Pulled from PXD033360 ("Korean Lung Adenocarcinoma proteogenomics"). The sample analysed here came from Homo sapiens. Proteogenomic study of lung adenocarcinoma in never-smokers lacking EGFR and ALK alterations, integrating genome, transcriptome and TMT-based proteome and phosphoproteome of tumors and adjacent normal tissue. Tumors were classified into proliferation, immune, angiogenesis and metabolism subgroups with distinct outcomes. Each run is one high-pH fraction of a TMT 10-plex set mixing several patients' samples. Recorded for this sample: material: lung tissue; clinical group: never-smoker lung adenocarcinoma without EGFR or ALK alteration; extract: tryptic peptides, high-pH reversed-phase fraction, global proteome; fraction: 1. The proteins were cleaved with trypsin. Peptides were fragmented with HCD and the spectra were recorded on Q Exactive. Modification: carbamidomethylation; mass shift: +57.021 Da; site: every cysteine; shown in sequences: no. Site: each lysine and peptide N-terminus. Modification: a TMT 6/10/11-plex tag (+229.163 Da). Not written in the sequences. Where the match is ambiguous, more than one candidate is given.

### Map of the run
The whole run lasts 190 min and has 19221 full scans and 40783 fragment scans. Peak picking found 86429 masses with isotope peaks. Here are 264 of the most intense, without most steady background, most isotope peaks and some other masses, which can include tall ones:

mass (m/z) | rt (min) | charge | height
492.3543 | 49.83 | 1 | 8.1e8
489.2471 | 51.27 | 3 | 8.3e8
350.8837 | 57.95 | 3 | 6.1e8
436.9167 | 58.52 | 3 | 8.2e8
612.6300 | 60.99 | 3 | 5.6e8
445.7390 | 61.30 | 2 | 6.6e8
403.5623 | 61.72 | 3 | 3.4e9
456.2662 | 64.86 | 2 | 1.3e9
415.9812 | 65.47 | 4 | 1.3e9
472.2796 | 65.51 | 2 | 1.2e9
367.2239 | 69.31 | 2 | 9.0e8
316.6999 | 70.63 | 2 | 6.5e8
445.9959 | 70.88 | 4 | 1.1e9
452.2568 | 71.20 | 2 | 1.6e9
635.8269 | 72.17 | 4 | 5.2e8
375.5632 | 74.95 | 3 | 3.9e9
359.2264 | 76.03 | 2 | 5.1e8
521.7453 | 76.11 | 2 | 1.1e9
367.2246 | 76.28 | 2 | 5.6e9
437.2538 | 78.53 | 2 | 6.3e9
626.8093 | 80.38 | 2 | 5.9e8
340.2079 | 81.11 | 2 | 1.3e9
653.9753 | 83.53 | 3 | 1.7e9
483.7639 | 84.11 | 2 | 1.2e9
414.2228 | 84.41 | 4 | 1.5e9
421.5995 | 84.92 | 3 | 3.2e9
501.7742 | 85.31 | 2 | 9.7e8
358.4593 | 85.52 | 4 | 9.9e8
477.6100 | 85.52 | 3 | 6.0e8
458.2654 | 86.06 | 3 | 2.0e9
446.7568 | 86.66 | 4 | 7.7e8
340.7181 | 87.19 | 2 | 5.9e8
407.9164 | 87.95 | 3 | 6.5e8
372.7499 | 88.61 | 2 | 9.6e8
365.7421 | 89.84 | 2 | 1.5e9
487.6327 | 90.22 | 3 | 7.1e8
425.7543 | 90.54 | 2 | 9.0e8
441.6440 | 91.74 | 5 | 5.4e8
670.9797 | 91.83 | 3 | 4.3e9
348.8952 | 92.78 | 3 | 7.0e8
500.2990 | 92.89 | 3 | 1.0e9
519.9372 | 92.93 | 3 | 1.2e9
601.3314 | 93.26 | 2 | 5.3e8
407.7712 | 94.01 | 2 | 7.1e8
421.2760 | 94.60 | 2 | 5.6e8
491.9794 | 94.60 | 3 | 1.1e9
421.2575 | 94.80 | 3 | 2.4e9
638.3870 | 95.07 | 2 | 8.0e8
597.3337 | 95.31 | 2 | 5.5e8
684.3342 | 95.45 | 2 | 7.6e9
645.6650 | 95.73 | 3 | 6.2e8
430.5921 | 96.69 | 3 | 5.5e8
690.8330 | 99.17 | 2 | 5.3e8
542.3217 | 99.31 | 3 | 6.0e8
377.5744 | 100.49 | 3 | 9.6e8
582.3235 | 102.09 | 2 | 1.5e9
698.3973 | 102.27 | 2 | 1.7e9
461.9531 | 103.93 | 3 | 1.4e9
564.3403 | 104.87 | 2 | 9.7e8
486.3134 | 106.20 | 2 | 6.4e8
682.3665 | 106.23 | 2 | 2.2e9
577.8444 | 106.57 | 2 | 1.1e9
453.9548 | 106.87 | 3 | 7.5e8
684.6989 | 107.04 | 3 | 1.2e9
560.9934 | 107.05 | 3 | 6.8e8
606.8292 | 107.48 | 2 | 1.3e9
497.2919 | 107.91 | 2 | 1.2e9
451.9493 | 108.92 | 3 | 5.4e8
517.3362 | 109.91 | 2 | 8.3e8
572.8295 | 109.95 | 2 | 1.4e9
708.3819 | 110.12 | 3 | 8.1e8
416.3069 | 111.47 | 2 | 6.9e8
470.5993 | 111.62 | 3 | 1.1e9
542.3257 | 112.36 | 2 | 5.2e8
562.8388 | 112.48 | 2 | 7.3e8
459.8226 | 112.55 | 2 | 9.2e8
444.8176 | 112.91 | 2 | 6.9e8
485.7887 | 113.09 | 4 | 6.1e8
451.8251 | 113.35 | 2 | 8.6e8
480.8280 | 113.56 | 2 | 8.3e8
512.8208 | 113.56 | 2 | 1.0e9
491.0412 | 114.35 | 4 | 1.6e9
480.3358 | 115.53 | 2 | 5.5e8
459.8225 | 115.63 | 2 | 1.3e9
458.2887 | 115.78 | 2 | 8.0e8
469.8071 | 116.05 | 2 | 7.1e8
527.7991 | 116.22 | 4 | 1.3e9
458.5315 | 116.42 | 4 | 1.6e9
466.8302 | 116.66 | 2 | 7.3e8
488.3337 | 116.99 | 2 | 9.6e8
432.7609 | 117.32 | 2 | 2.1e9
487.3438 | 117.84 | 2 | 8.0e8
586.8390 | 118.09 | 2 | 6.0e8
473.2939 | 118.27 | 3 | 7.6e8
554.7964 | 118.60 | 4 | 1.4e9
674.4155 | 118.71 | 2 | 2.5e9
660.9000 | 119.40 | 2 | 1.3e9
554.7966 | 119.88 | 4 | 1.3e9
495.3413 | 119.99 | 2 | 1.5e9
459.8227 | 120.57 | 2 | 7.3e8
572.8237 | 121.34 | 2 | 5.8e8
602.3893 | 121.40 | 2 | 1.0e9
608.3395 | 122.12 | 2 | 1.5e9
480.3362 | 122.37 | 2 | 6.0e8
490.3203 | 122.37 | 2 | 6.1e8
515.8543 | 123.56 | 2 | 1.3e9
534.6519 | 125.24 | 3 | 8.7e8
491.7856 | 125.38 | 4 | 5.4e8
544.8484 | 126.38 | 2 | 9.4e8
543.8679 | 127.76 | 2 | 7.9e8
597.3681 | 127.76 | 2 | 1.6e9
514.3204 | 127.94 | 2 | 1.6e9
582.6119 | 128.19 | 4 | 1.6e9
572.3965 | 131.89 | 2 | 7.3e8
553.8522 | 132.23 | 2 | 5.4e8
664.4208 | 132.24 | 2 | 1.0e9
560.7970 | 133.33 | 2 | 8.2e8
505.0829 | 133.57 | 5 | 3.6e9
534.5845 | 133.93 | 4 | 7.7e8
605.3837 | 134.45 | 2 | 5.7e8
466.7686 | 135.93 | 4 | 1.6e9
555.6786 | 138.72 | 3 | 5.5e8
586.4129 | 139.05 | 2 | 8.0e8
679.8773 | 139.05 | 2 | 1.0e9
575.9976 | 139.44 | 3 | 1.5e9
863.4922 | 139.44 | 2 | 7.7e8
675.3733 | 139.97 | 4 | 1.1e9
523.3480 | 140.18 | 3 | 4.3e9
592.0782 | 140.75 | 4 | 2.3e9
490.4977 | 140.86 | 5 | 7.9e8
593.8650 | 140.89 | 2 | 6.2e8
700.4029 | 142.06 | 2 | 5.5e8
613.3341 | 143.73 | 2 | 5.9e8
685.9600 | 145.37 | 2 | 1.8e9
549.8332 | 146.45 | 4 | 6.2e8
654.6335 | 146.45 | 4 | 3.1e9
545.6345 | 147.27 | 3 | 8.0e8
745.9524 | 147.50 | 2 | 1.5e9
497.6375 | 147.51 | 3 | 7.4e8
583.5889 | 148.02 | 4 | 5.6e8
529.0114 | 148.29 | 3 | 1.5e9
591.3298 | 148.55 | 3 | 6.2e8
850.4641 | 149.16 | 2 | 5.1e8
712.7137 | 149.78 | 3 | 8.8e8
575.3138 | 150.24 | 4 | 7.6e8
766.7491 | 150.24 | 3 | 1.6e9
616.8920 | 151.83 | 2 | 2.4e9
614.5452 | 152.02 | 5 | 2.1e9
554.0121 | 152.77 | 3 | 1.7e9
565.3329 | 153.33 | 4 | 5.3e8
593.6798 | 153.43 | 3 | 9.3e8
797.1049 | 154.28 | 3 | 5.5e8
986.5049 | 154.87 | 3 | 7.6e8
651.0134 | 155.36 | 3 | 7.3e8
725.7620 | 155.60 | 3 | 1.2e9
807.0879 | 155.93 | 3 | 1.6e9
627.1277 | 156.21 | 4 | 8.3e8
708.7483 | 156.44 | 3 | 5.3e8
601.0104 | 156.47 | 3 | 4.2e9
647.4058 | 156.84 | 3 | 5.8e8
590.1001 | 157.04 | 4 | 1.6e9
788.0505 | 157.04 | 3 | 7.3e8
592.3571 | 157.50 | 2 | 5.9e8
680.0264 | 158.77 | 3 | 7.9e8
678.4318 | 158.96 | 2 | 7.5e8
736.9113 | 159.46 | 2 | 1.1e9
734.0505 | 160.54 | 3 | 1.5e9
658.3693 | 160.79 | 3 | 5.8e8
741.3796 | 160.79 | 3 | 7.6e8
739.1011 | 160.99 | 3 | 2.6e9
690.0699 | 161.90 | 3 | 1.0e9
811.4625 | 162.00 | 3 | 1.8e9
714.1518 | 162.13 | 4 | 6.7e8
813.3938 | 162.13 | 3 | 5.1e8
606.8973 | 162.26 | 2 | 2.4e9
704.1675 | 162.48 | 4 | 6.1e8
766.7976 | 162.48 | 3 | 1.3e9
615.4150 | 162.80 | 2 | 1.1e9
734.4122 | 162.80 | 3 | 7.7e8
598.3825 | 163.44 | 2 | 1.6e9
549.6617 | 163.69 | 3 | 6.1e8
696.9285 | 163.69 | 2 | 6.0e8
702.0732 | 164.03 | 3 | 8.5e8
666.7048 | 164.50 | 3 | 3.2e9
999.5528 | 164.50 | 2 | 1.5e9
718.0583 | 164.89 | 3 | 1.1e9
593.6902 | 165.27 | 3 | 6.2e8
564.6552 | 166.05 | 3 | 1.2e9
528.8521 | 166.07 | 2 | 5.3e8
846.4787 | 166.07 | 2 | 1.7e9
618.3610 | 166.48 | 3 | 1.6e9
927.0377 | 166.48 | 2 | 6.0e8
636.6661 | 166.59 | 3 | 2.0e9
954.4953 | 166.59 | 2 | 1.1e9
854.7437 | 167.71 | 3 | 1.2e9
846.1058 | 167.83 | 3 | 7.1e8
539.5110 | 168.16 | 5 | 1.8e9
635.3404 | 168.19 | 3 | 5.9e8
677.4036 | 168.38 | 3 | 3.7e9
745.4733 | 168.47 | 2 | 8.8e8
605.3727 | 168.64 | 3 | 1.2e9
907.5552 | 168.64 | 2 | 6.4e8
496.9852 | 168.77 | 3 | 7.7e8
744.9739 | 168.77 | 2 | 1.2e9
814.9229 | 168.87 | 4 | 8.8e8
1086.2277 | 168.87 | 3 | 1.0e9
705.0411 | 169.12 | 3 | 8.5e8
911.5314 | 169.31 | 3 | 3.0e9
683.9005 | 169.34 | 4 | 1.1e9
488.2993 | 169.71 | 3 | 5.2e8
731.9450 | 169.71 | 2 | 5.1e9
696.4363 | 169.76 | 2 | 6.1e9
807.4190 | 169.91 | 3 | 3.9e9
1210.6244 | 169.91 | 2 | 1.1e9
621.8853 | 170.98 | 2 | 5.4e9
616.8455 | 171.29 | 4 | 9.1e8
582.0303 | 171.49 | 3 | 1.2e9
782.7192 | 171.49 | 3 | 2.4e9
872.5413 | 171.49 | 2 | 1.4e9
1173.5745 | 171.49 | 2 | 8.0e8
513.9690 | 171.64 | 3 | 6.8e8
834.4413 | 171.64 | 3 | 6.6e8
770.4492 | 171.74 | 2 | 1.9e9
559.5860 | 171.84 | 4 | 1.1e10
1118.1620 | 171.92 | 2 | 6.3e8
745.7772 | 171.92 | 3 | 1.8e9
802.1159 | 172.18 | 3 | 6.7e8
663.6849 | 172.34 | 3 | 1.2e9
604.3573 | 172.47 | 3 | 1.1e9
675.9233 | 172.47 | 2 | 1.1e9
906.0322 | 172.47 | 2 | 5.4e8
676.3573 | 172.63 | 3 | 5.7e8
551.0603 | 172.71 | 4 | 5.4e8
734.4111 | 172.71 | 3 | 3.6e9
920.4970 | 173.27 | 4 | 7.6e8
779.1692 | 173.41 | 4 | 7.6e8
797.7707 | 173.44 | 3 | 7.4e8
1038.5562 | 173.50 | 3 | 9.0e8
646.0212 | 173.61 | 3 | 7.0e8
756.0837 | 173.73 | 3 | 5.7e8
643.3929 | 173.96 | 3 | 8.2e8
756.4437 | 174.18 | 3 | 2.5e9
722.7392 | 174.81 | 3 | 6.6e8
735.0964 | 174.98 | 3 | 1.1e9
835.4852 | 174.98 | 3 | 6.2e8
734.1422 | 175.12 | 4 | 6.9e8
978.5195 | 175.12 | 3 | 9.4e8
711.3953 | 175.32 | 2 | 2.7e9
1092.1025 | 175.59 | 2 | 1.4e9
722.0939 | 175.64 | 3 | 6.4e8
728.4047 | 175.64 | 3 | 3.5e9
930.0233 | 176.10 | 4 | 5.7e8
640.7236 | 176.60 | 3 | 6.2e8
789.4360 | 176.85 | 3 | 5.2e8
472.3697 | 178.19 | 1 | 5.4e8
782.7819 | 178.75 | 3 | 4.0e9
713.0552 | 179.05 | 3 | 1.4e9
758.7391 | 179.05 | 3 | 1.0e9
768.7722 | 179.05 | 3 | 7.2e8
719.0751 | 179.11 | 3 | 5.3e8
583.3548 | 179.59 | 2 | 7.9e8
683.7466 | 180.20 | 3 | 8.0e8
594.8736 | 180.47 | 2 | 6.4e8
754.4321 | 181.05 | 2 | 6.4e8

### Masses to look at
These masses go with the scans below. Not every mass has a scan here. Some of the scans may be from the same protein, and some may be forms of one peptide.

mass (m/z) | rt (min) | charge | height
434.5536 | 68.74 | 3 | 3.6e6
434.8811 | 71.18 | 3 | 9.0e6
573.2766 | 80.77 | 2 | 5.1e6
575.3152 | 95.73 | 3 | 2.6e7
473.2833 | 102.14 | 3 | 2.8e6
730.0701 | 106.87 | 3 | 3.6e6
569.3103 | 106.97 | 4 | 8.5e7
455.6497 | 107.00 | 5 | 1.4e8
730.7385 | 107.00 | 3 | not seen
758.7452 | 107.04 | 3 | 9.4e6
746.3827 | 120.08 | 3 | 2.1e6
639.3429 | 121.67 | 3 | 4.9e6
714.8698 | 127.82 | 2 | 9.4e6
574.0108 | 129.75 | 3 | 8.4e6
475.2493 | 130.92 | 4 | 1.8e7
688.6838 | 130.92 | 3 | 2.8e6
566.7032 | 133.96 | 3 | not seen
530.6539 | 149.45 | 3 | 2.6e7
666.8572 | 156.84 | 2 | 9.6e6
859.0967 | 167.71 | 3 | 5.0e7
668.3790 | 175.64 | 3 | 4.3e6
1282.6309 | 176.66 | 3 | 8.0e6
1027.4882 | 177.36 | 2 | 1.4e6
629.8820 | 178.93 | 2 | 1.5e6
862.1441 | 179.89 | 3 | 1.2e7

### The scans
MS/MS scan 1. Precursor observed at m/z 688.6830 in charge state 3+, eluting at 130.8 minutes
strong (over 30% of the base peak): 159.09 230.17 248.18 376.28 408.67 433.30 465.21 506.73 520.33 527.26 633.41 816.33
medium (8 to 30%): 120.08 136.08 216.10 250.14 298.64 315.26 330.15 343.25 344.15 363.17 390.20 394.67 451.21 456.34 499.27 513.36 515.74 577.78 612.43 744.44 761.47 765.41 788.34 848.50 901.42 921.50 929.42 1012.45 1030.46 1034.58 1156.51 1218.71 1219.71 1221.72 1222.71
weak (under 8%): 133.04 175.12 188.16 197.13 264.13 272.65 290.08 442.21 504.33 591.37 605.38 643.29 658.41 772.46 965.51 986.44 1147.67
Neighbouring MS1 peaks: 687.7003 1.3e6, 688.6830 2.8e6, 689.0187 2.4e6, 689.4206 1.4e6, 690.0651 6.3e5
Identified fragments: y_1 = 376.28; y_2 = 433.30; y_3 = 520.33; y_4 = 633.41; y_5 = 761.47; y_6 = 848.50; y_7 = 1034.58; b_1 = 390.20; b_2 = 527.26; b_2^2 = 264.13; b_3^2 = 344.15; b_4 = 816.33; b_4^2 = 408.67; b_5 = 929.42; b_5^2 = 465.21; b_6 = 1030.46; b_6^2 = 515.74; y_5-17 = 744.44; b_6-18 = 1012.45; b_6-18^2 = 506.73; b_8-18^2 = 643.29; a_2 = 499.27; a_4 = 788.34; a_5 = 901.42; SQ internal = 216.10; CE internal = 290.08; imm. C(cam) = 133.04; imm. W = 159.09; whole tag = 230.17
Likeliest peptide: CHCELTWSQLSGK [99%]
Further peaks fit a co-eluting peptide: LIGVCTQK (2+, m/z 688.92): b_2 = 456.34; y_2 = 504.33; b_3 = 513.36; y_3 = 605.38; b_4 = 612.43; y_4 = 765.41; b_5 = 772.46; y_6 = 921.50

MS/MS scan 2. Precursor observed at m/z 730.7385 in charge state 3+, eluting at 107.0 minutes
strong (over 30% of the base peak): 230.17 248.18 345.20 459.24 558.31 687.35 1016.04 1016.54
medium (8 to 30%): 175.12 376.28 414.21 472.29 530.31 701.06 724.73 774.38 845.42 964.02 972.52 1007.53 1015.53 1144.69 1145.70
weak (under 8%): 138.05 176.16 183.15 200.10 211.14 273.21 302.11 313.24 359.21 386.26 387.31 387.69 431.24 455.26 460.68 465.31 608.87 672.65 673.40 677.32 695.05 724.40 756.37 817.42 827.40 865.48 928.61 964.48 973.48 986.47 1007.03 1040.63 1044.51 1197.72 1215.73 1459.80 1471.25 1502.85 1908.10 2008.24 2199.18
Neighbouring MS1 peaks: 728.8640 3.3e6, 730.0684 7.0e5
Identified fragments: y_4 = 472.29; y_6 = 928.61; y_8 = 1144.69; y_9 = 1215.73; y_14^2 = 865.48; b_1 = 345.20; b_2 = 459.24; b_3 = 558.31; b_4 = 687.35; b_5 = 774.38; b_6 = 845.42; b_7 = 973.48; b_8 = 1044.51; b_14^2 = 964.02; y_4-17 = 455.26; y_7-17 = 1040.63; y_9-18 = 1197.72; b_5-18 = 756.37; b_6-18 = 827.40; a_2 = 431.24; a_3 = 530.31; a_6 = 817.42; precursor-17^3 = 724.40; SEVK internal = 673.40; whole tag = 230.17; precursor-17^3 13C = 724.73; y_8 13C = 1145.70
Likeliest peptide: DNVESAQASEVKPLRS picked at isotope +2 [99%]

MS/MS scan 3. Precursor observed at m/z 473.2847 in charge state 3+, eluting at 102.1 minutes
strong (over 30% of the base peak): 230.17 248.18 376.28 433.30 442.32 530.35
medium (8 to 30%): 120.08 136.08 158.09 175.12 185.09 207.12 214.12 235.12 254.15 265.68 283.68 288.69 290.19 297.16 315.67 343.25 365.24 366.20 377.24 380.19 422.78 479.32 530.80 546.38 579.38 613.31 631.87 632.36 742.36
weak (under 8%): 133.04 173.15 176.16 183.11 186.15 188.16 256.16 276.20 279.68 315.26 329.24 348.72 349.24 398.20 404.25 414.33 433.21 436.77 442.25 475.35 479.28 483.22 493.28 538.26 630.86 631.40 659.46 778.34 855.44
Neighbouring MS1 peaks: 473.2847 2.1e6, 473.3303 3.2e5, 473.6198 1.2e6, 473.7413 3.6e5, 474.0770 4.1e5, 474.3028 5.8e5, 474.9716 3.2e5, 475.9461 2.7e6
Identified fragments: y_1 = 376.28; y_2 = 433.30; y_3 = 546.38; y_4 = 659.46; b_3^2 = 315.67; b_4^2 = 380.19; b_6^2 = 493.28; b_3-17 = 613.31; b_4-17 = 742.36; b_5-17 = 855.44; whole tag = 230.17
Likeliest peptide: ERDELIGK [98%]

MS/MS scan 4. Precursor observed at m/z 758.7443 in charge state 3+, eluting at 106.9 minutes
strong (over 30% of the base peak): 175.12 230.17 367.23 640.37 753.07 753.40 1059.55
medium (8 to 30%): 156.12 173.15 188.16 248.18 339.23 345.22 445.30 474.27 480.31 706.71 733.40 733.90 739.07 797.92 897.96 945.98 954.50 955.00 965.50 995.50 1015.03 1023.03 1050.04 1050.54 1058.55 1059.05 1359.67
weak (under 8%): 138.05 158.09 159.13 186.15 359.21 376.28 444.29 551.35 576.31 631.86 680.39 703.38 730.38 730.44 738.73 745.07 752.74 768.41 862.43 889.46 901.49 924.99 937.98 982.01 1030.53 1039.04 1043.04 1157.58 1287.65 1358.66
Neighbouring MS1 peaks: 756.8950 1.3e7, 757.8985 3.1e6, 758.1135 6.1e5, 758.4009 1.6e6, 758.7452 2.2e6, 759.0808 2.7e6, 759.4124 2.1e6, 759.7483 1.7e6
Identified fragments: y_1 = 175.12; y_3 = 345.22; y_4 = 474.27; y_8^2 = 640.37; y_10^2 = 733.40; y_11^2 = 797.92; y_13^2 = 897.96; y_14^2 = 954.50; b_1 = 367.23; b_2 = 480.31; b_3 = 551.35; b_4 = 680.39; b_7 = 995.50; b_8^2 = 576.31; b_12^2 = 965.50; b_13^2 = 1015.03; y_1-17 = 158.09; y_8-17^2 = 631.86; y_13-17^2 = 889.46; y_14-17^2 = 945.98; a_1 = 339.23; precursor-18^3 = 752.74; precursor-17^3 = 753.07; whole tag = 230.17; y_10^2 13C = 733.90; precursor-17^3 13C = 753.40; y_14^2 13C = 955.00
Likeliest peptide: HIAEEADRKYEEVAR [99%]

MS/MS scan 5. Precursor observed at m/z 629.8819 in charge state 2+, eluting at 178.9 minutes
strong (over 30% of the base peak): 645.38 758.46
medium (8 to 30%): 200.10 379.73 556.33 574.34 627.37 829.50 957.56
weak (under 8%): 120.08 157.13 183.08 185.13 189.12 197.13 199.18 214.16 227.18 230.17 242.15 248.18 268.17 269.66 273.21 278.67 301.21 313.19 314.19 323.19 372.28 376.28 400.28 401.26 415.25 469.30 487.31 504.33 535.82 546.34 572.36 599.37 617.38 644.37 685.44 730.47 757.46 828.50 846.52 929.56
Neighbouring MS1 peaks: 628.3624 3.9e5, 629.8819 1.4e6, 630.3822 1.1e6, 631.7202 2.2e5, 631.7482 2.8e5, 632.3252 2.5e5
Identified fragments: -
Likeliest peptide: unknown

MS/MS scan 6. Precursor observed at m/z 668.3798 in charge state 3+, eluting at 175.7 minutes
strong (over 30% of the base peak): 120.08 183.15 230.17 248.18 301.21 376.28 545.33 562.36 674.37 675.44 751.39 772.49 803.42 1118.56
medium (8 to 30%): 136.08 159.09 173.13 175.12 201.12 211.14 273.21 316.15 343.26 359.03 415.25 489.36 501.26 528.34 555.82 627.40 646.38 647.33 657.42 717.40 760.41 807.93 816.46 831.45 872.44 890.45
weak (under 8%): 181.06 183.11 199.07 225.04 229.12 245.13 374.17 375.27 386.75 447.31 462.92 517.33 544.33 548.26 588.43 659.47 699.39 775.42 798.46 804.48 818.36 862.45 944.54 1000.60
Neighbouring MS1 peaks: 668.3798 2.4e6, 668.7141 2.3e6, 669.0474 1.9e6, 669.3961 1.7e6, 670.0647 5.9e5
Identified fragments: y_1 = 376.28; y_2 = 562.36; y_3 = 675.44; y_4 = 772.49; y_4^2 = 386.75; y_6 = 1000.60; b_1 = 301.21; b_3 = 545.33; b_4 = 674.37; b_5 = 803.42; b_6 = 890.45; b_8 = 1118.56; b_6-18 = 872.44; a_1 = 273.21; a_3 = 517.33; a_4 = 646.38; a_5 = 775.42; a_6 = 862.45; SL-28 internal = 173.13; SL-18 internal = 183.11; LP-28 internal = 183.15; SL internal = 201.12; LP internal = 211.14; LD internal = 229.12; PF internal = 245.13; SLD internal = 316.15; PFE internal = 374.17; imm. F = 120.08; imm. W = 159.09; whole tag = 230.17
Likeliest peptide: APFEESLDLPLWK [99%]

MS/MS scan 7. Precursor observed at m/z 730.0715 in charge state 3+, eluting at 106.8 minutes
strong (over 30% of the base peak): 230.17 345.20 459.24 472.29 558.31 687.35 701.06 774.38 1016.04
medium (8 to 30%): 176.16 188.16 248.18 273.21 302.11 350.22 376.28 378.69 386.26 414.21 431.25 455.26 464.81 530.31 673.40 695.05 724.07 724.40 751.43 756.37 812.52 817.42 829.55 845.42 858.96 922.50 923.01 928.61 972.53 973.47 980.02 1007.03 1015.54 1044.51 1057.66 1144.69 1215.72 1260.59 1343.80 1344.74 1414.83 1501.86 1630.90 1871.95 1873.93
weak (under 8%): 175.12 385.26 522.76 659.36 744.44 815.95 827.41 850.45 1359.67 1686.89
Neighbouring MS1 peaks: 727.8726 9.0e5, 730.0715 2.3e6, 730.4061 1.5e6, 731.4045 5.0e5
Identified fragments: y_4 = 472.29; y_5 = 829.55; y_6 = 928.61; y_6^2 = 464.81; y_7 = 1057.66; y_8 = 1144.69; y_9 = 1215.72; y_10 = 1343.80; y_11 = 1414.83; y_12 = 1501.86; y_12^2 = 751.43; y_13 = 1630.90; y_13^2 = 815.95; y_15^2 = 922.50; b_1 = 345.20; b_2 = 459.24; b_3 = 558.31; b_4 = 687.35; b_5 = 774.38; b_6 = 845.42; b_7 = 973.47; b_8 = 1044.51; b_10 = 1260.59; b_11 = 1359.67; b_12^2 = 858.96; y_4-17 = 455.26; y_5-17 = 812.52; b_5-18 = 756.37; b_6-18 = 827.41; b_12-17^2 = 850.45; a_2 = 431.25; a_3 = 530.31; a_4 = 659.36; a_6 = 817.42; precursor-18^3 = 724.07; precursor-17^3 = 724.40; SEVK internal = 673.40; whole tag = 230.17; y_15^2 13C = 923.01
Likeliest peptide: DNVESAQASEVKPLRS [99%]

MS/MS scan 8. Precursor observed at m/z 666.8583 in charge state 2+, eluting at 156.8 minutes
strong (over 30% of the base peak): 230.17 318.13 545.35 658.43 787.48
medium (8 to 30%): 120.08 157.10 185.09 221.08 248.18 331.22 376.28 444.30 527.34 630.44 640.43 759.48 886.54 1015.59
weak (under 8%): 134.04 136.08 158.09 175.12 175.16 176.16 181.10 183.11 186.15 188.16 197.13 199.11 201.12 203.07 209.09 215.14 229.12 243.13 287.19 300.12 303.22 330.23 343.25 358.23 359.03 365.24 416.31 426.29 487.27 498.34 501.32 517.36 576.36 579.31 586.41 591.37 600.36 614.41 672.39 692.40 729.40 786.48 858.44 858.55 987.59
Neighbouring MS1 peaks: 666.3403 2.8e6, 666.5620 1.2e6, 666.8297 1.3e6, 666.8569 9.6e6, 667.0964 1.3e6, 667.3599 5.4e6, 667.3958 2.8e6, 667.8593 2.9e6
Identified fragments: y_1 = 134.04; y_2 = 221.08; y_3 = 318.13; b_1 = 331.22; b_2 = 444.30; b_3 = 545.35; b_4 = 658.43; b_5 = 787.48; b_6 = 886.54; b_7 = 1015.59; y_2-18 = 203.07; y_3-18 = 300.12; b_2-18 = 426.29; b_3-18 = 527.34; b_4-18 = 640.43; a_1 = 303.22; a_2 = 416.31; a_3 = 517.36; a_4 = 630.44; a_5 = 759.48; a_6 = 858.55; a_7 = 987.59; PS-28 internal = 157.10; PS internal = 185.09; IT-18 internal = 197.13; EV-28 internal = 201.12; IT internal = 215.14; EV internal = 229.12; LE internal = 243.13; whole tag = 230.17
Likeliest peptide: TITLEVEPSD [99%]

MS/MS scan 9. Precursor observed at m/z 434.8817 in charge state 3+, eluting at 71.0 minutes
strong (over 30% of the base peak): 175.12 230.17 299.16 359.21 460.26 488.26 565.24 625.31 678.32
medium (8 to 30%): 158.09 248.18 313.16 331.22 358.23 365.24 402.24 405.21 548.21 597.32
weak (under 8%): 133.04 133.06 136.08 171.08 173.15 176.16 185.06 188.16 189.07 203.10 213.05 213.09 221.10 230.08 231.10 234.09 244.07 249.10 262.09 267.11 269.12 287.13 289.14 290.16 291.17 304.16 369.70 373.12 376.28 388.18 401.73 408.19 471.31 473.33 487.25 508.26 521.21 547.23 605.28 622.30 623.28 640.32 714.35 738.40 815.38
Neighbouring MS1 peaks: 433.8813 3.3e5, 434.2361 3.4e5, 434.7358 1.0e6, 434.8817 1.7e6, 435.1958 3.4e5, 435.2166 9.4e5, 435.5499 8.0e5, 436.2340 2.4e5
Identified fragments: y_1 = 175.12; y_2 = 304.16; y_3 = 405.21; y_4 = 565.24; y_5 = 678.32; y_6 = 815.38; y_6^2 = 408.19; b_1 = 359.21; b_2 = 488.26; b_3 = 625.31; b_3^2 = 313.16; b_4 = 738.40; b_4^2 = 369.70; y_1-17 = 158.09; y_2-17 = 287.13; y_3-17 = 388.18; y_4-18 = 547.23; y_4-17 = 548.21; a_1 = 331.22; a_2 = 460.26; a_3 = 597.32; TQ[Deamidated]-28 internal = 203.10; TQ[Deamidated]-18 internal = 213.09; TQ[Deamidated] internal = 231.10; CT-28 internal = 234.09; CT-18 internal = 244.07; EH-18 internal = 249.10; CT internal = 262.09; EH internal = 267.11; imm. C(cam) = 133.04; whole tag = 230.17
Likeliest peptide: EEHLCTQ[Deamidated]R [99%]

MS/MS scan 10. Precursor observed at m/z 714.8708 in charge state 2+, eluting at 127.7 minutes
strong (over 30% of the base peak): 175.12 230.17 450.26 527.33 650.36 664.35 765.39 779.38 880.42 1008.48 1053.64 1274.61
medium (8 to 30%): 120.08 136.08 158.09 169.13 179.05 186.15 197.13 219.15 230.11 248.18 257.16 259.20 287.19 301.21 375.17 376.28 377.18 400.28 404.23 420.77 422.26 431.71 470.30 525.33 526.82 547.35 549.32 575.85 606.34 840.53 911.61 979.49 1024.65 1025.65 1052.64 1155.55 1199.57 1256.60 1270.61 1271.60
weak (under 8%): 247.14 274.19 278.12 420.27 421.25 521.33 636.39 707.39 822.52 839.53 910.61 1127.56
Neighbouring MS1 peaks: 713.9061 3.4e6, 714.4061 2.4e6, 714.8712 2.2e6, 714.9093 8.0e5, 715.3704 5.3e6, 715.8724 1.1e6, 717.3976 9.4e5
Identified fragments: y_1 = 175.12; y_2 = 274.19; y_3 = 421.25; y_5 = 650.36; y_6 = 765.39; y_8 = 979.49; b_1 = 287.19; b_2 = 450.26; b_3 = 549.32; b_4 = 664.35; b_5 = 779.38; b_6 = 880.42; b_7 = 1008.48; b_8 = 1155.55; y_1-17 = 158.09; y_2-17 = 257.16; y_3-17 = 404.23; y_7-18^2 = 431.71; a_1 = 259.20; a_2 = 422.26; a_3 = 521.33; a_8 = 1127.56; FV-28 internal = 219.15; TQ internal = 230.11; FV internal = 247.14; TQF internal = 377.18; imm. F = 120.08; imm. Y = 136.08; whole tag = 230.17
Likeliest peptide: GYVDDTQFVR [99%]

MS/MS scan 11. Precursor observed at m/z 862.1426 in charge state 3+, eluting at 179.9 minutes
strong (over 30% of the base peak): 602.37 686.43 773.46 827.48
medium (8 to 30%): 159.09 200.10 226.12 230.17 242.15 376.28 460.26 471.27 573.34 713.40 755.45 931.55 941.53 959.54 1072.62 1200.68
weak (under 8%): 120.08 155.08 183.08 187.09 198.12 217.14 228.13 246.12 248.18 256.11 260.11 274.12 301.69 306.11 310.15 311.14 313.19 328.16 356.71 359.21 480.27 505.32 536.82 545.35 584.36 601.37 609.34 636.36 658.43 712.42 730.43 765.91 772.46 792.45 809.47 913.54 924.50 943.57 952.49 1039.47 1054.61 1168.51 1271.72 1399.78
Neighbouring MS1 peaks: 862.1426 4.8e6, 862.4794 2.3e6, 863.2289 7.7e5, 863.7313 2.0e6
Identified fragments: y_1 = 376.28; y_2 = 505.32; y_3 = 602.37; y_3^2 = 301.69; y_4 = 730.43; y_5 = 827.48; y_6 = 941.53; y_6^2 = 471.27; y_7 = 1054.61; b_1 = 359.21; b_2 = 460.26; b_3 = 573.34; b_4 = 686.43; b_5 = 773.46; b_6 = 959.54; b_7 = 1072.62; b_8 = 1200.68; b_9 = 1271.72; b_10 = 1399.78; y_3-18 = 584.36; y_4-18 = 712.42; y_4-17 = 713.40; y_4-18^2 = 356.71; y_5-18 = 809.47; y_6-17 = 924.50; b_5-18 = 755.45; a_3 = 545.35; a_4 = 658.43; a_6 = 931.55; PQ-28 internal = 198.12; QA internal = 200.10; PQ internal = 226.12; LN internal = 228.13; LQ internal = 242.15; SW-28 internal = 246.12; SW-18 internal = 256.11; QM internal = 260.11; SW internal = 274.12; LQA internal = 313.19; QAQ internal = 328.16; imm. W = 159.09; whole tag = 230.17
Likeliest peptide: ETLISWLQAQMLNPQPEK [99%]

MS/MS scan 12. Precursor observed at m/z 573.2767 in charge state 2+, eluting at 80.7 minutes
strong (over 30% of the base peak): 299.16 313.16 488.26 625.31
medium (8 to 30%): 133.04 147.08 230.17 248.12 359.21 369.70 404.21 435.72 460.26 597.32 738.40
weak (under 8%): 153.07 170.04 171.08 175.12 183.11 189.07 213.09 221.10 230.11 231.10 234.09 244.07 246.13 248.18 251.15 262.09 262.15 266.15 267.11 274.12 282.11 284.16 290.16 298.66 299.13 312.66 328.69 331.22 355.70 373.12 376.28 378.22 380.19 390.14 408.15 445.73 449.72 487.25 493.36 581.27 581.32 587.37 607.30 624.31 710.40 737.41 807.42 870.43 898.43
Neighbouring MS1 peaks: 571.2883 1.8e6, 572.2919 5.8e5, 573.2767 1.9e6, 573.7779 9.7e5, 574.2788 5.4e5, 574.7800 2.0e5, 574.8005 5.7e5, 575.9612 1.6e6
Against scan 9, this peptide measures about 157.08 Da lighter. The peaks in common include scan 9's b_1, b_2, b_3, b_4 and b_4^2. Moved by the same mass: scan 9's y_2 to 147.08 (y_1 here), y_3 to 248.12 (y_2 here), y_4 to 408.15 (y_3 here).
Identified fragments: y_1 = 147.08; y_2 = 248.12; y_3 = 408.15; b_1 = 359.21; b_2 = 488.26; b_3 = 625.31; b_4 = 738.40; b_4^2 = 369.70; b_5 = 898.43; b_5^2 = 449.72; y_2-18 = 230.11; y_2-17 = 231.10; y_3-18 = 390.14; b_3-18 = 607.30; a_1 = 331.22; a_2 = 460.26; a_3 = 597.32; a_4 = 710.40; a_5 = 870.43; CT-28 internal = 234.09; CT-18 internal = 244.07; LC-28 internal = 246.13; HL internal = 251.15; CT internal = 262.09; EH internal = 267.11; LC internal = 274.12; EHL internal = 380.19; imm. C(cam) = 133.04; whole tag = 230.17
Likeliest peptide: EEHLCTQ [98%]

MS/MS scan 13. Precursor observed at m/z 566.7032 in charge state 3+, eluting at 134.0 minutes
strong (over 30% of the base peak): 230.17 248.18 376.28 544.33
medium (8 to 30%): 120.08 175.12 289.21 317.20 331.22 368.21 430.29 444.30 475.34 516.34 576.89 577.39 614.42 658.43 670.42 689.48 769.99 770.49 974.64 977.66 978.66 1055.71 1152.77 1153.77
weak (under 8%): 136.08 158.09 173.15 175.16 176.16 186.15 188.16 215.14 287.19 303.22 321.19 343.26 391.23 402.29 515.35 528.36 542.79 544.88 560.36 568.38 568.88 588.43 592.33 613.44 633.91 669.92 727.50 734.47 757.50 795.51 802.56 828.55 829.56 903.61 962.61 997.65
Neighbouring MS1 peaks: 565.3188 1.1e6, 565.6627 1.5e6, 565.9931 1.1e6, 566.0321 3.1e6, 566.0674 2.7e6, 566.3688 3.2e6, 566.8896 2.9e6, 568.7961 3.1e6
Identified fragments: y_1 = 376.28; y_7 = 1055.71; y_7^2 = 528.36; y_8 = 1152.77; y_8^2 = 576.89; y_9^2 = 633.91; b_1 = 317.20; b_2 = 430.29; b_3 = 544.33; y_2-17 = 515.35; y_3-17 = 614.42; y_4-17 = 727.50; y_5-17 = 828.55; y_8-17^2 = 568.38; a_1 = 289.21; a_2 = 402.29; a_3 = 516.34; precursor-17^3 = 560.36; whole tag = 230.17; y_8-17^2 13C = 568.88; y_8^2 13C = 577.39; y_5-17 13C = 829.56; y_8 13C = 1153.77
Likeliest peptide: SLNPPLTIVRK picked at isotope +2 [99%]

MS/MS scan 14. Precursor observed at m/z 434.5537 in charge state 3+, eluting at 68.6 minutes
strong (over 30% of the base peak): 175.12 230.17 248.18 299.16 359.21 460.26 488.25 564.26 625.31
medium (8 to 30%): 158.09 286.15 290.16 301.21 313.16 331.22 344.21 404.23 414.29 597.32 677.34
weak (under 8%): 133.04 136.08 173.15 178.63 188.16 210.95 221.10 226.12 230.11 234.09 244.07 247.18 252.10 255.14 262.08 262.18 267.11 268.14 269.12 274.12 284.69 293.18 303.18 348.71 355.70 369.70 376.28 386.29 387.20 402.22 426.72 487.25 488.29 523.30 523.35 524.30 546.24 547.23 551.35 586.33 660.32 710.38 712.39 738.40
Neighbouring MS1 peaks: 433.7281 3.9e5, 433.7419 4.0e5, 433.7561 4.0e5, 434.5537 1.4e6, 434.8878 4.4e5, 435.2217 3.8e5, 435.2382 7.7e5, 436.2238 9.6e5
Relative to scan 9, the neutral mass is about 0.98 Da lighter. Shared peaks include scan 9's b_1, b_2, b_3, b_3^2, b_4, b_4^2 and y_1. Moved by the same mass: that scan's y_2 to 303.18, y_3 to 404.23, y_4 to 564.26, y_5 to 677.34.
Identified fragments: y_1 = 175.12; y_2 = 303.18; y_3 = 404.23; y_4 = 564.26; y_5 = 677.34; b_1 = 359.21; b_2 = 488.25; b_3 = 625.31; b_3^2 = 313.16; b_4 = 738.40; b_4^2 = 369.70; y_1-17 = 158.09; y_2-17 = 286.15; y_3-17 = 387.20; y_4-18 = 546.24; y_4-17 = 547.23; y_5-17 = 660.32; a_1 = 331.22; a_2 = 460.26; a_3 = 597.32; TQ internal = 230.11; CT-28 internal = 234.09; CT-18 internal = 244.07; CT internal = 262.08; EH internal = 267.11; LC internal = 274.12; imm. C(cam) = 133.04; whole tag = 230.17
Likeliest peptide: EEHLCTQR [99%]

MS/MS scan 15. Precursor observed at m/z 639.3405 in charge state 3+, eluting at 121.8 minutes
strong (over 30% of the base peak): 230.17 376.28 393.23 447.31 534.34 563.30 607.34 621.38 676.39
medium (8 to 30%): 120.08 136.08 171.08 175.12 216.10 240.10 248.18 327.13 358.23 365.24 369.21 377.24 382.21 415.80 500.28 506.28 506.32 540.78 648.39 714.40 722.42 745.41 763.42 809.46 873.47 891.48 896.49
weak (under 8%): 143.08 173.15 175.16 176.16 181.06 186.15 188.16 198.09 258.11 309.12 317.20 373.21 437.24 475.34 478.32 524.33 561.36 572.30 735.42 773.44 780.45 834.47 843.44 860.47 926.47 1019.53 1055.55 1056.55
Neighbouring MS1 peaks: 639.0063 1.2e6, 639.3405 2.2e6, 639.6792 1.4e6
Identified fragments: y_1 = 376.28; y_2 = 447.31; y_3 = 534.34; y_4 = 621.38; y_5 = 722.42; y_6 = 809.46; y_7 = 896.49; b_1 = 377.24; b_2 = 506.28; b_3 = 563.30; b_4 = 676.39; b_5 = 763.42; b_6 = 891.48; b_7 = 1019.53; b_5-18 = 745.41; b_6-18 = 873.47; a_4 = 648.39; a_5 = 735.42; SQ-18 internal = 198.09; SQ internal = 216.10; imm. F = 120.08; whole tag = 230.17
Likeliest peptide: FEGLSQQSSTSSAK picked at isotope +1 [85%] / FEGLSQQ[Deamidated]SSTSSAK [5%]

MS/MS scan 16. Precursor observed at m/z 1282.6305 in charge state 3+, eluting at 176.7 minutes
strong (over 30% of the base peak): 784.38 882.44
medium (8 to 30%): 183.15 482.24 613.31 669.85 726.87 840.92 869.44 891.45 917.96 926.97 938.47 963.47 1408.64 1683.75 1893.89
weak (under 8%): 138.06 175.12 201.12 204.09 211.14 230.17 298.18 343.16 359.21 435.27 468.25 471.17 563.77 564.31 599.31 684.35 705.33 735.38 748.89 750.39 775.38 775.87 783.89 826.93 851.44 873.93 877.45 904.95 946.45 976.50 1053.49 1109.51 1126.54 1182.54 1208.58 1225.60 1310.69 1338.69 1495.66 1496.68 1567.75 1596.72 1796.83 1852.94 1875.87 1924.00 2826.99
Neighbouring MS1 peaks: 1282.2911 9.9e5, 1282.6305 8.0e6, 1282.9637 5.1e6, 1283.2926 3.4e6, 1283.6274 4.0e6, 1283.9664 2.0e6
Identified fragments: y_1 = 175.12; y_3 = 435.27; y_4 = 564.31; y_5 = 750.39; y_6 = 851.44; y_7 = 938.47; y_8 = 1053.49; y_9 = 1182.54; y_11 = 1408.64; y_12 = 1495.66; y_13 = 1596.72; y_14 = 1683.75; y_15 = 1796.83; y_16 = 1893.89; b_1 = 359.21; b_6 = 963.47; b_6^2 = 482.24; b_7 = 1126.54; b_7^2 = 563.77; b_8 = 1225.60; b_8^2 = 613.31; b_9 = 1338.69; b_9^2 = 669.85; b_10^2 = 726.87; b_11 = 1567.75; b_11^2 = 784.38; b_12^2 = 840.92; b_13^2 = 891.45; b_14 = 1852.94; b_14^2 = 926.97; b_15^2 = 976.50; y_16-18 = 1875.87; b_4-17 = 684.35; b_6-17 = 946.45; b_7-17 = 1109.51; b_8-17 = 1208.58; b_11-18^2 = 775.38; b_11-17^2 = 775.87; b_13-18^2 = 882.44; b_14-18^2 = 917.96; a_9 = 1310.69; PI-28 internal = 183.15; IS internal = 201.12; PI internal = 211.14; PIS internal = 298.18; IND internal = 343.16; PEED internal = 471.17; whole tag = 230.17
Likeliest peptide: EGREFDYVINDLTAVPISTSPEEDSTWEFLR picked at isotope +1 [99%]

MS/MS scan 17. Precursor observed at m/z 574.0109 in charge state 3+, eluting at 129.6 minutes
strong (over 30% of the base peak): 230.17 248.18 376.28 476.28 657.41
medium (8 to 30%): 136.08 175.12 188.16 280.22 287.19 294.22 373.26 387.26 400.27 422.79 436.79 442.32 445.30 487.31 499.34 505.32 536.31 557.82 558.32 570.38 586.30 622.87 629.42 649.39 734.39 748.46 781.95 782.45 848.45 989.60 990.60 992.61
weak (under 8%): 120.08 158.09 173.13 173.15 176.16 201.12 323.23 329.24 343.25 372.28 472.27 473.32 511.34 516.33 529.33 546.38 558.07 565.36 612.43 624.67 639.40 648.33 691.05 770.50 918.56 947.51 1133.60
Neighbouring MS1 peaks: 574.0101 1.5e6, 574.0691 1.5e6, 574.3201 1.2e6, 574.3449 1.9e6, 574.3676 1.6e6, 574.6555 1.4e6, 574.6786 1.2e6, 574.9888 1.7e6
Identified fragments: y_1 = 175.12; y_4 = 476.28; y_6 = 648.33; y_8 = 848.45; y_9 = 947.51; y_10 = 1133.60; b_1^2 = 294.22; b_2^2 = 387.26; b_3^2 = 436.79; b_4^2 = 487.31; b_6^2 = 565.36; b_7^2 = 622.87; y_1-17 = 158.09; whole tag = 230.17
Likeliest peptide: KWVTVGDTSLR [99%]

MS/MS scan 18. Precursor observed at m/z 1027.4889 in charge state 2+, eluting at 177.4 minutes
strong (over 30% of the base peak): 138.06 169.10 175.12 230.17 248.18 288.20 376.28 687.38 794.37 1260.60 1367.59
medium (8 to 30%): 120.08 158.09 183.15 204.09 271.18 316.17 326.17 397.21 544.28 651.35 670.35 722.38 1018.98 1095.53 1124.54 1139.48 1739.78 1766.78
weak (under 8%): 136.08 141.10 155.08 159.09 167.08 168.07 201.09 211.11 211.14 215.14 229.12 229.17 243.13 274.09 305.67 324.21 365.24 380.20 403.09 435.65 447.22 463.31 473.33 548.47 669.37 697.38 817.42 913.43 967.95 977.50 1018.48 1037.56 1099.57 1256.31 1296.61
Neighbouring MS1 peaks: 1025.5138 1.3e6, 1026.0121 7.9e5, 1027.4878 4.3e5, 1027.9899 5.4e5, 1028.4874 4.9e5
Identified fragments: -
Likeliest peptide: unidentified

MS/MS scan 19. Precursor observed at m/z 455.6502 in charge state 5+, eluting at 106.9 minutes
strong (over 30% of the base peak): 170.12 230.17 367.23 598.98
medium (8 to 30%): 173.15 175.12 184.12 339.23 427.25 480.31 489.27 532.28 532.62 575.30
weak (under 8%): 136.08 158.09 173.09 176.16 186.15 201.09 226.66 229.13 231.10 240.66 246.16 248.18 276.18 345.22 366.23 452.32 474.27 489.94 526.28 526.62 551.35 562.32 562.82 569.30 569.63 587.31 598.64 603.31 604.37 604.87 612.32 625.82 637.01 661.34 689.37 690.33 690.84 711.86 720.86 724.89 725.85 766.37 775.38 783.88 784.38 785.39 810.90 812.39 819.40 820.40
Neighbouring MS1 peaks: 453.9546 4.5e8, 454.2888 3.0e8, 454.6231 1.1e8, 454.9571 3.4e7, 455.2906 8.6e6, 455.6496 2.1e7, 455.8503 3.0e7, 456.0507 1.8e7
Same neutral mass as scan 4, at another charge and at about the same time. Shared peaks include scan 4's b_1, b_2, b_3, y_1, y_3 and y_4.
Identified fragments: y_1 = 175.12; y_2 = 246.16; y_3 = 345.22; y_4 = 474.27; y_5 = 603.31; y_6 = 766.37; y_7^2 = 562.32; y_8^3 = 427.25; y_10^3 = 489.27; y_11^3 = 532.28; y_12^3 = 575.30; y_13^3 = 598.98; b_1 = 367.23; b_1^2 = 184.12; b_2 = 480.31; b_2^2 = 240.66; b_3 = 551.35; b_3^2 = 276.18; y_1-17 = 158.09; y_2-17 = 229.13; y_9-17^2 = 689.37; y_10-17^2 = 724.89; a_1 = 339.23; a_2 = 452.32; AE-28 internal = 173.09; AE internal = 201.09; imm. Y = 136.08; whole tag = 230.17; y_11^3 13C = 532.62; y_7^2 13C = 562.82
Likeliest peptide: HIAEEADRKYEEVAR [99%]

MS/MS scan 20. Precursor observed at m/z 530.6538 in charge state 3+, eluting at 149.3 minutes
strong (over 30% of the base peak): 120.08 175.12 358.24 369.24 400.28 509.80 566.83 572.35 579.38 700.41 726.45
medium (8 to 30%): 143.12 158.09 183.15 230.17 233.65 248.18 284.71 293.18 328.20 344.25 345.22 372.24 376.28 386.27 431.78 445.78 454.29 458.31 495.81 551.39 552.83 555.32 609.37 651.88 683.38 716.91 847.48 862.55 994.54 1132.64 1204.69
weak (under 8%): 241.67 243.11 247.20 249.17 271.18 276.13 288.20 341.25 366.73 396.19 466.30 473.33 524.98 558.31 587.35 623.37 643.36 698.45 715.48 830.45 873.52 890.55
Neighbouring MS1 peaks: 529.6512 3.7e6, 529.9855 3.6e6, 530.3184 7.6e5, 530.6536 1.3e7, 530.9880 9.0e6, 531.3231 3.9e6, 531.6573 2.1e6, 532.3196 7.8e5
Identified fragments: y_1 = 175.12; y_2 = 288.20; y_3 = 345.22; y_4 = 458.31; y_5 = 572.35; y_6 = 700.41; y_7 = 847.48; y_8 = 994.54; y_10 = 1204.69; b_1 = 386.27; b_4^2 = 372.24; b_5 = 890.55; b_5^2 = 445.78; b_6^2 = 509.80; b_7 = 1132.64; b_7^2 = 566.83; b_8^2 = 623.37; b_9^2 = 651.88; y_1-17 = 158.09; y_2-17 = 271.18; y_3-17 = 328.20; y_5-17 = 555.32; y_6-17 = 683.38; y_7-17 = 830.45; b_2-17 = 466.30; b_2-17^2 = 233.65; b_3-17 = 579.38; b_4-17 = 726.45; b_5-17 = 873.52; b_7-17^2 = 558.31; b_9-17^2 = 643.36; a_5 = 862.55; precursor-17^3 = 524.98; QN internal = 243.11; FQ internal = 276.13; imm. F = 120.08; whole tag = 230.17
Likeliest peptide: RPLFFQNLGIR [99%]

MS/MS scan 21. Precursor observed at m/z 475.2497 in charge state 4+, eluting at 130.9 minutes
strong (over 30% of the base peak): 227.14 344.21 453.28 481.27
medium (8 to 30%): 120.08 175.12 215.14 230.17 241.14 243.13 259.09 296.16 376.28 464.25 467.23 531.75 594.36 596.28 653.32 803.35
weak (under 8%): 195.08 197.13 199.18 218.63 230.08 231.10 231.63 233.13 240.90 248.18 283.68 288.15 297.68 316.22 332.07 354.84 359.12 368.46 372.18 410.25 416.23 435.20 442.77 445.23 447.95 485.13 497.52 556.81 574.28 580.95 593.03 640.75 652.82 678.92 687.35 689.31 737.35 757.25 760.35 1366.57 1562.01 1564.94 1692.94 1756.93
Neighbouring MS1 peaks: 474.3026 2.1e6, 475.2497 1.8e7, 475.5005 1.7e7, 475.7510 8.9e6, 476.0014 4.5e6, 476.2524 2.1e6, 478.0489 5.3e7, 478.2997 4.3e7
Identified fragments: y_1 = 175.12; y_3^2 = 231.63; y_4^2 = 296.16; y_7^2 = 467.23; y_8^2 = 531.75; y_8^3 = 354.84; y_9^2 = 596.28; y_10^2 = 652.82; b_1 = 344.21; b_2 = 481.27; b_2^2 = 241.14; b_3 = 594.36; b_3^2 = 297.68; y_3-17 = 445.23; y_4-17 = 574.28; y_5-17 = 689.31; y_6-17 = 803.35; b_2-17 = 464.25; a_1 = 316.22; a_2 = 453.28; IE-28 internal = 215.14; ND internal = 230.08; EE-28 internal = 231.10; IE internal = 243.13; EE internal = 259.09; MR internal = 288.15; NDE internal = 359.12; IEE internal = 372.18; whole tag = 230.17
Likeliest peptide: NHLIEEINDEMRR [99%]

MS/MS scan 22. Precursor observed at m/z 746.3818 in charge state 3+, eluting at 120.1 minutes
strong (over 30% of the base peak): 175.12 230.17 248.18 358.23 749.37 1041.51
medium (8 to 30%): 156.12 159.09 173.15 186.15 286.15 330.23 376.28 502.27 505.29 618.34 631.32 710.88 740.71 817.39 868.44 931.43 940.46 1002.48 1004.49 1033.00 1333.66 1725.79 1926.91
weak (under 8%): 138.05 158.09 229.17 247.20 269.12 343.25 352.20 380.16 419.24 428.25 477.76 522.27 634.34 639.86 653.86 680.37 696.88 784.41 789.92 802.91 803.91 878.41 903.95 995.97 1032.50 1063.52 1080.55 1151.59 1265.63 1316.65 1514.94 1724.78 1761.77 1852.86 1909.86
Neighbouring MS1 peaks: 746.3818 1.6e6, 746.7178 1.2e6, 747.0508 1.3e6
Identified fragments: y_1 = 175.12; y_4 = 502.27; y_5 = 631.32; y_6 = 817.39; y_7 = 931.43; y_8 = 1002.48; y_9^2 = 680.37; y_13^2 = 940.46; b_1 = 358.23; b_2 = 505.29; b_3 = 634.34; b_4 = 749.37; b_5 = 878.41; b_6^2 = 618.34; b_7^2 = 653.86; b_8^2 = 710.88; b_9^2 = 803.91; b_10^2 = 868.44; b_11^2 = 903.95; y_1-17 = 158.09; y_2-17 = 286.15; a_1 = 330.23; precursor-17^3 = 740.71; imm. W = 159.09; whole tag = 230.17
Likeliest peptide: QFEDEKANWEAQQR [99%]

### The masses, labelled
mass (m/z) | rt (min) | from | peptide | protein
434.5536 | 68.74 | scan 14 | EEHLCTQR | TPM3
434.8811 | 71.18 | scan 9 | EEHLCTQ[Deamidated]R | TPM3
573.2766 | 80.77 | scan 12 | EEHLCTQ | TPM3
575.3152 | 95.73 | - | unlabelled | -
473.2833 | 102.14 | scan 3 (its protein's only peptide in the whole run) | ERDELIGK | FILIP1 (rests on one peptide)
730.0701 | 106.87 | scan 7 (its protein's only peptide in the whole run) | DNVESAQASEVKPLRS | CDH17 (rests on one peptide)
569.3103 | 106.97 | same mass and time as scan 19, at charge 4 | HIAEEADRKYEEVAR | TPM3 (or a close relative)
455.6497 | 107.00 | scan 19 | HIAEEADRKYEEVAR | TPM3 (or a close relative)
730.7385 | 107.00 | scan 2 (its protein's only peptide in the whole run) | DNVESAQASEVKPLRS picked at isotope +2 | CDH17 (rests on one peptide)
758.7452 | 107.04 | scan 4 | HIAEEADRKYEEVAR | TPM3 (or a close relative)
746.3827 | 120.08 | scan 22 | QFEDEKANWEAQQR | SEPTIN7
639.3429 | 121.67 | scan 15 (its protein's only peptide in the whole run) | FEGLSQQSSTSSAK picked at isotope +1 | ASAP1 (rests on one peptide)
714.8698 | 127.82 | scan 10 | GYVDDTQFVR | HLA-C (or a close relative)
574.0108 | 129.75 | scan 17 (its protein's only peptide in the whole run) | KWVTVGDTSLR | BCL7B (or a close relative) (rests on one peptide)
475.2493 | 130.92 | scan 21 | NHLIEEINDEMRR | PARP14
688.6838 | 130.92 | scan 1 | CHCELTWSQLSGK | PARP14
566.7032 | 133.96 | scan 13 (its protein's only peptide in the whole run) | SLNPPLTIVRK picked at isotope +2 | TRIP12 (rests on one peptide)
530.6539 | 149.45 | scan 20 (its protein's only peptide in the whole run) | RPLFFQNLGIR | REL (rests on one peptide)
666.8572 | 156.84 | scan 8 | TITLEVEPSD | UBA52 (or a close relative)
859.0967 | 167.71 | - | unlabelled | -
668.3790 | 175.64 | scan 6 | APFEESLDLPLWK | PARP14
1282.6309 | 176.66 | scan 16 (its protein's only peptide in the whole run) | EGREFDYVINDLTAVPISTSPEEDSTWEFLR picked at isotope +1 | SMS (rests on one peptide)
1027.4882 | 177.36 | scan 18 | unlabelled | -
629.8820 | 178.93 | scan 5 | unlabelled | -
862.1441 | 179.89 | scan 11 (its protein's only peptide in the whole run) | ETLISWLQAQMLNPQPEK | XPOT (rests on one peptide)

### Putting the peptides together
- Scans 1, 6 and 21: 3 peptides of Protein mono-ADP-ribosyltransferase PARP14 (PARP14, Q460N5). These scans cover residues 320-332 and 338-363 of its 1801 residues.
- Scans 4, 9, 12, 14 and 19: 3 peptides of Isoform 2 of Tropomyosin alpha-3 chain (TPM3, P06753-2). These scans cover residues 117-131 and 229-236 of its 248 residues. 1 of the peptides could also come from a close relative.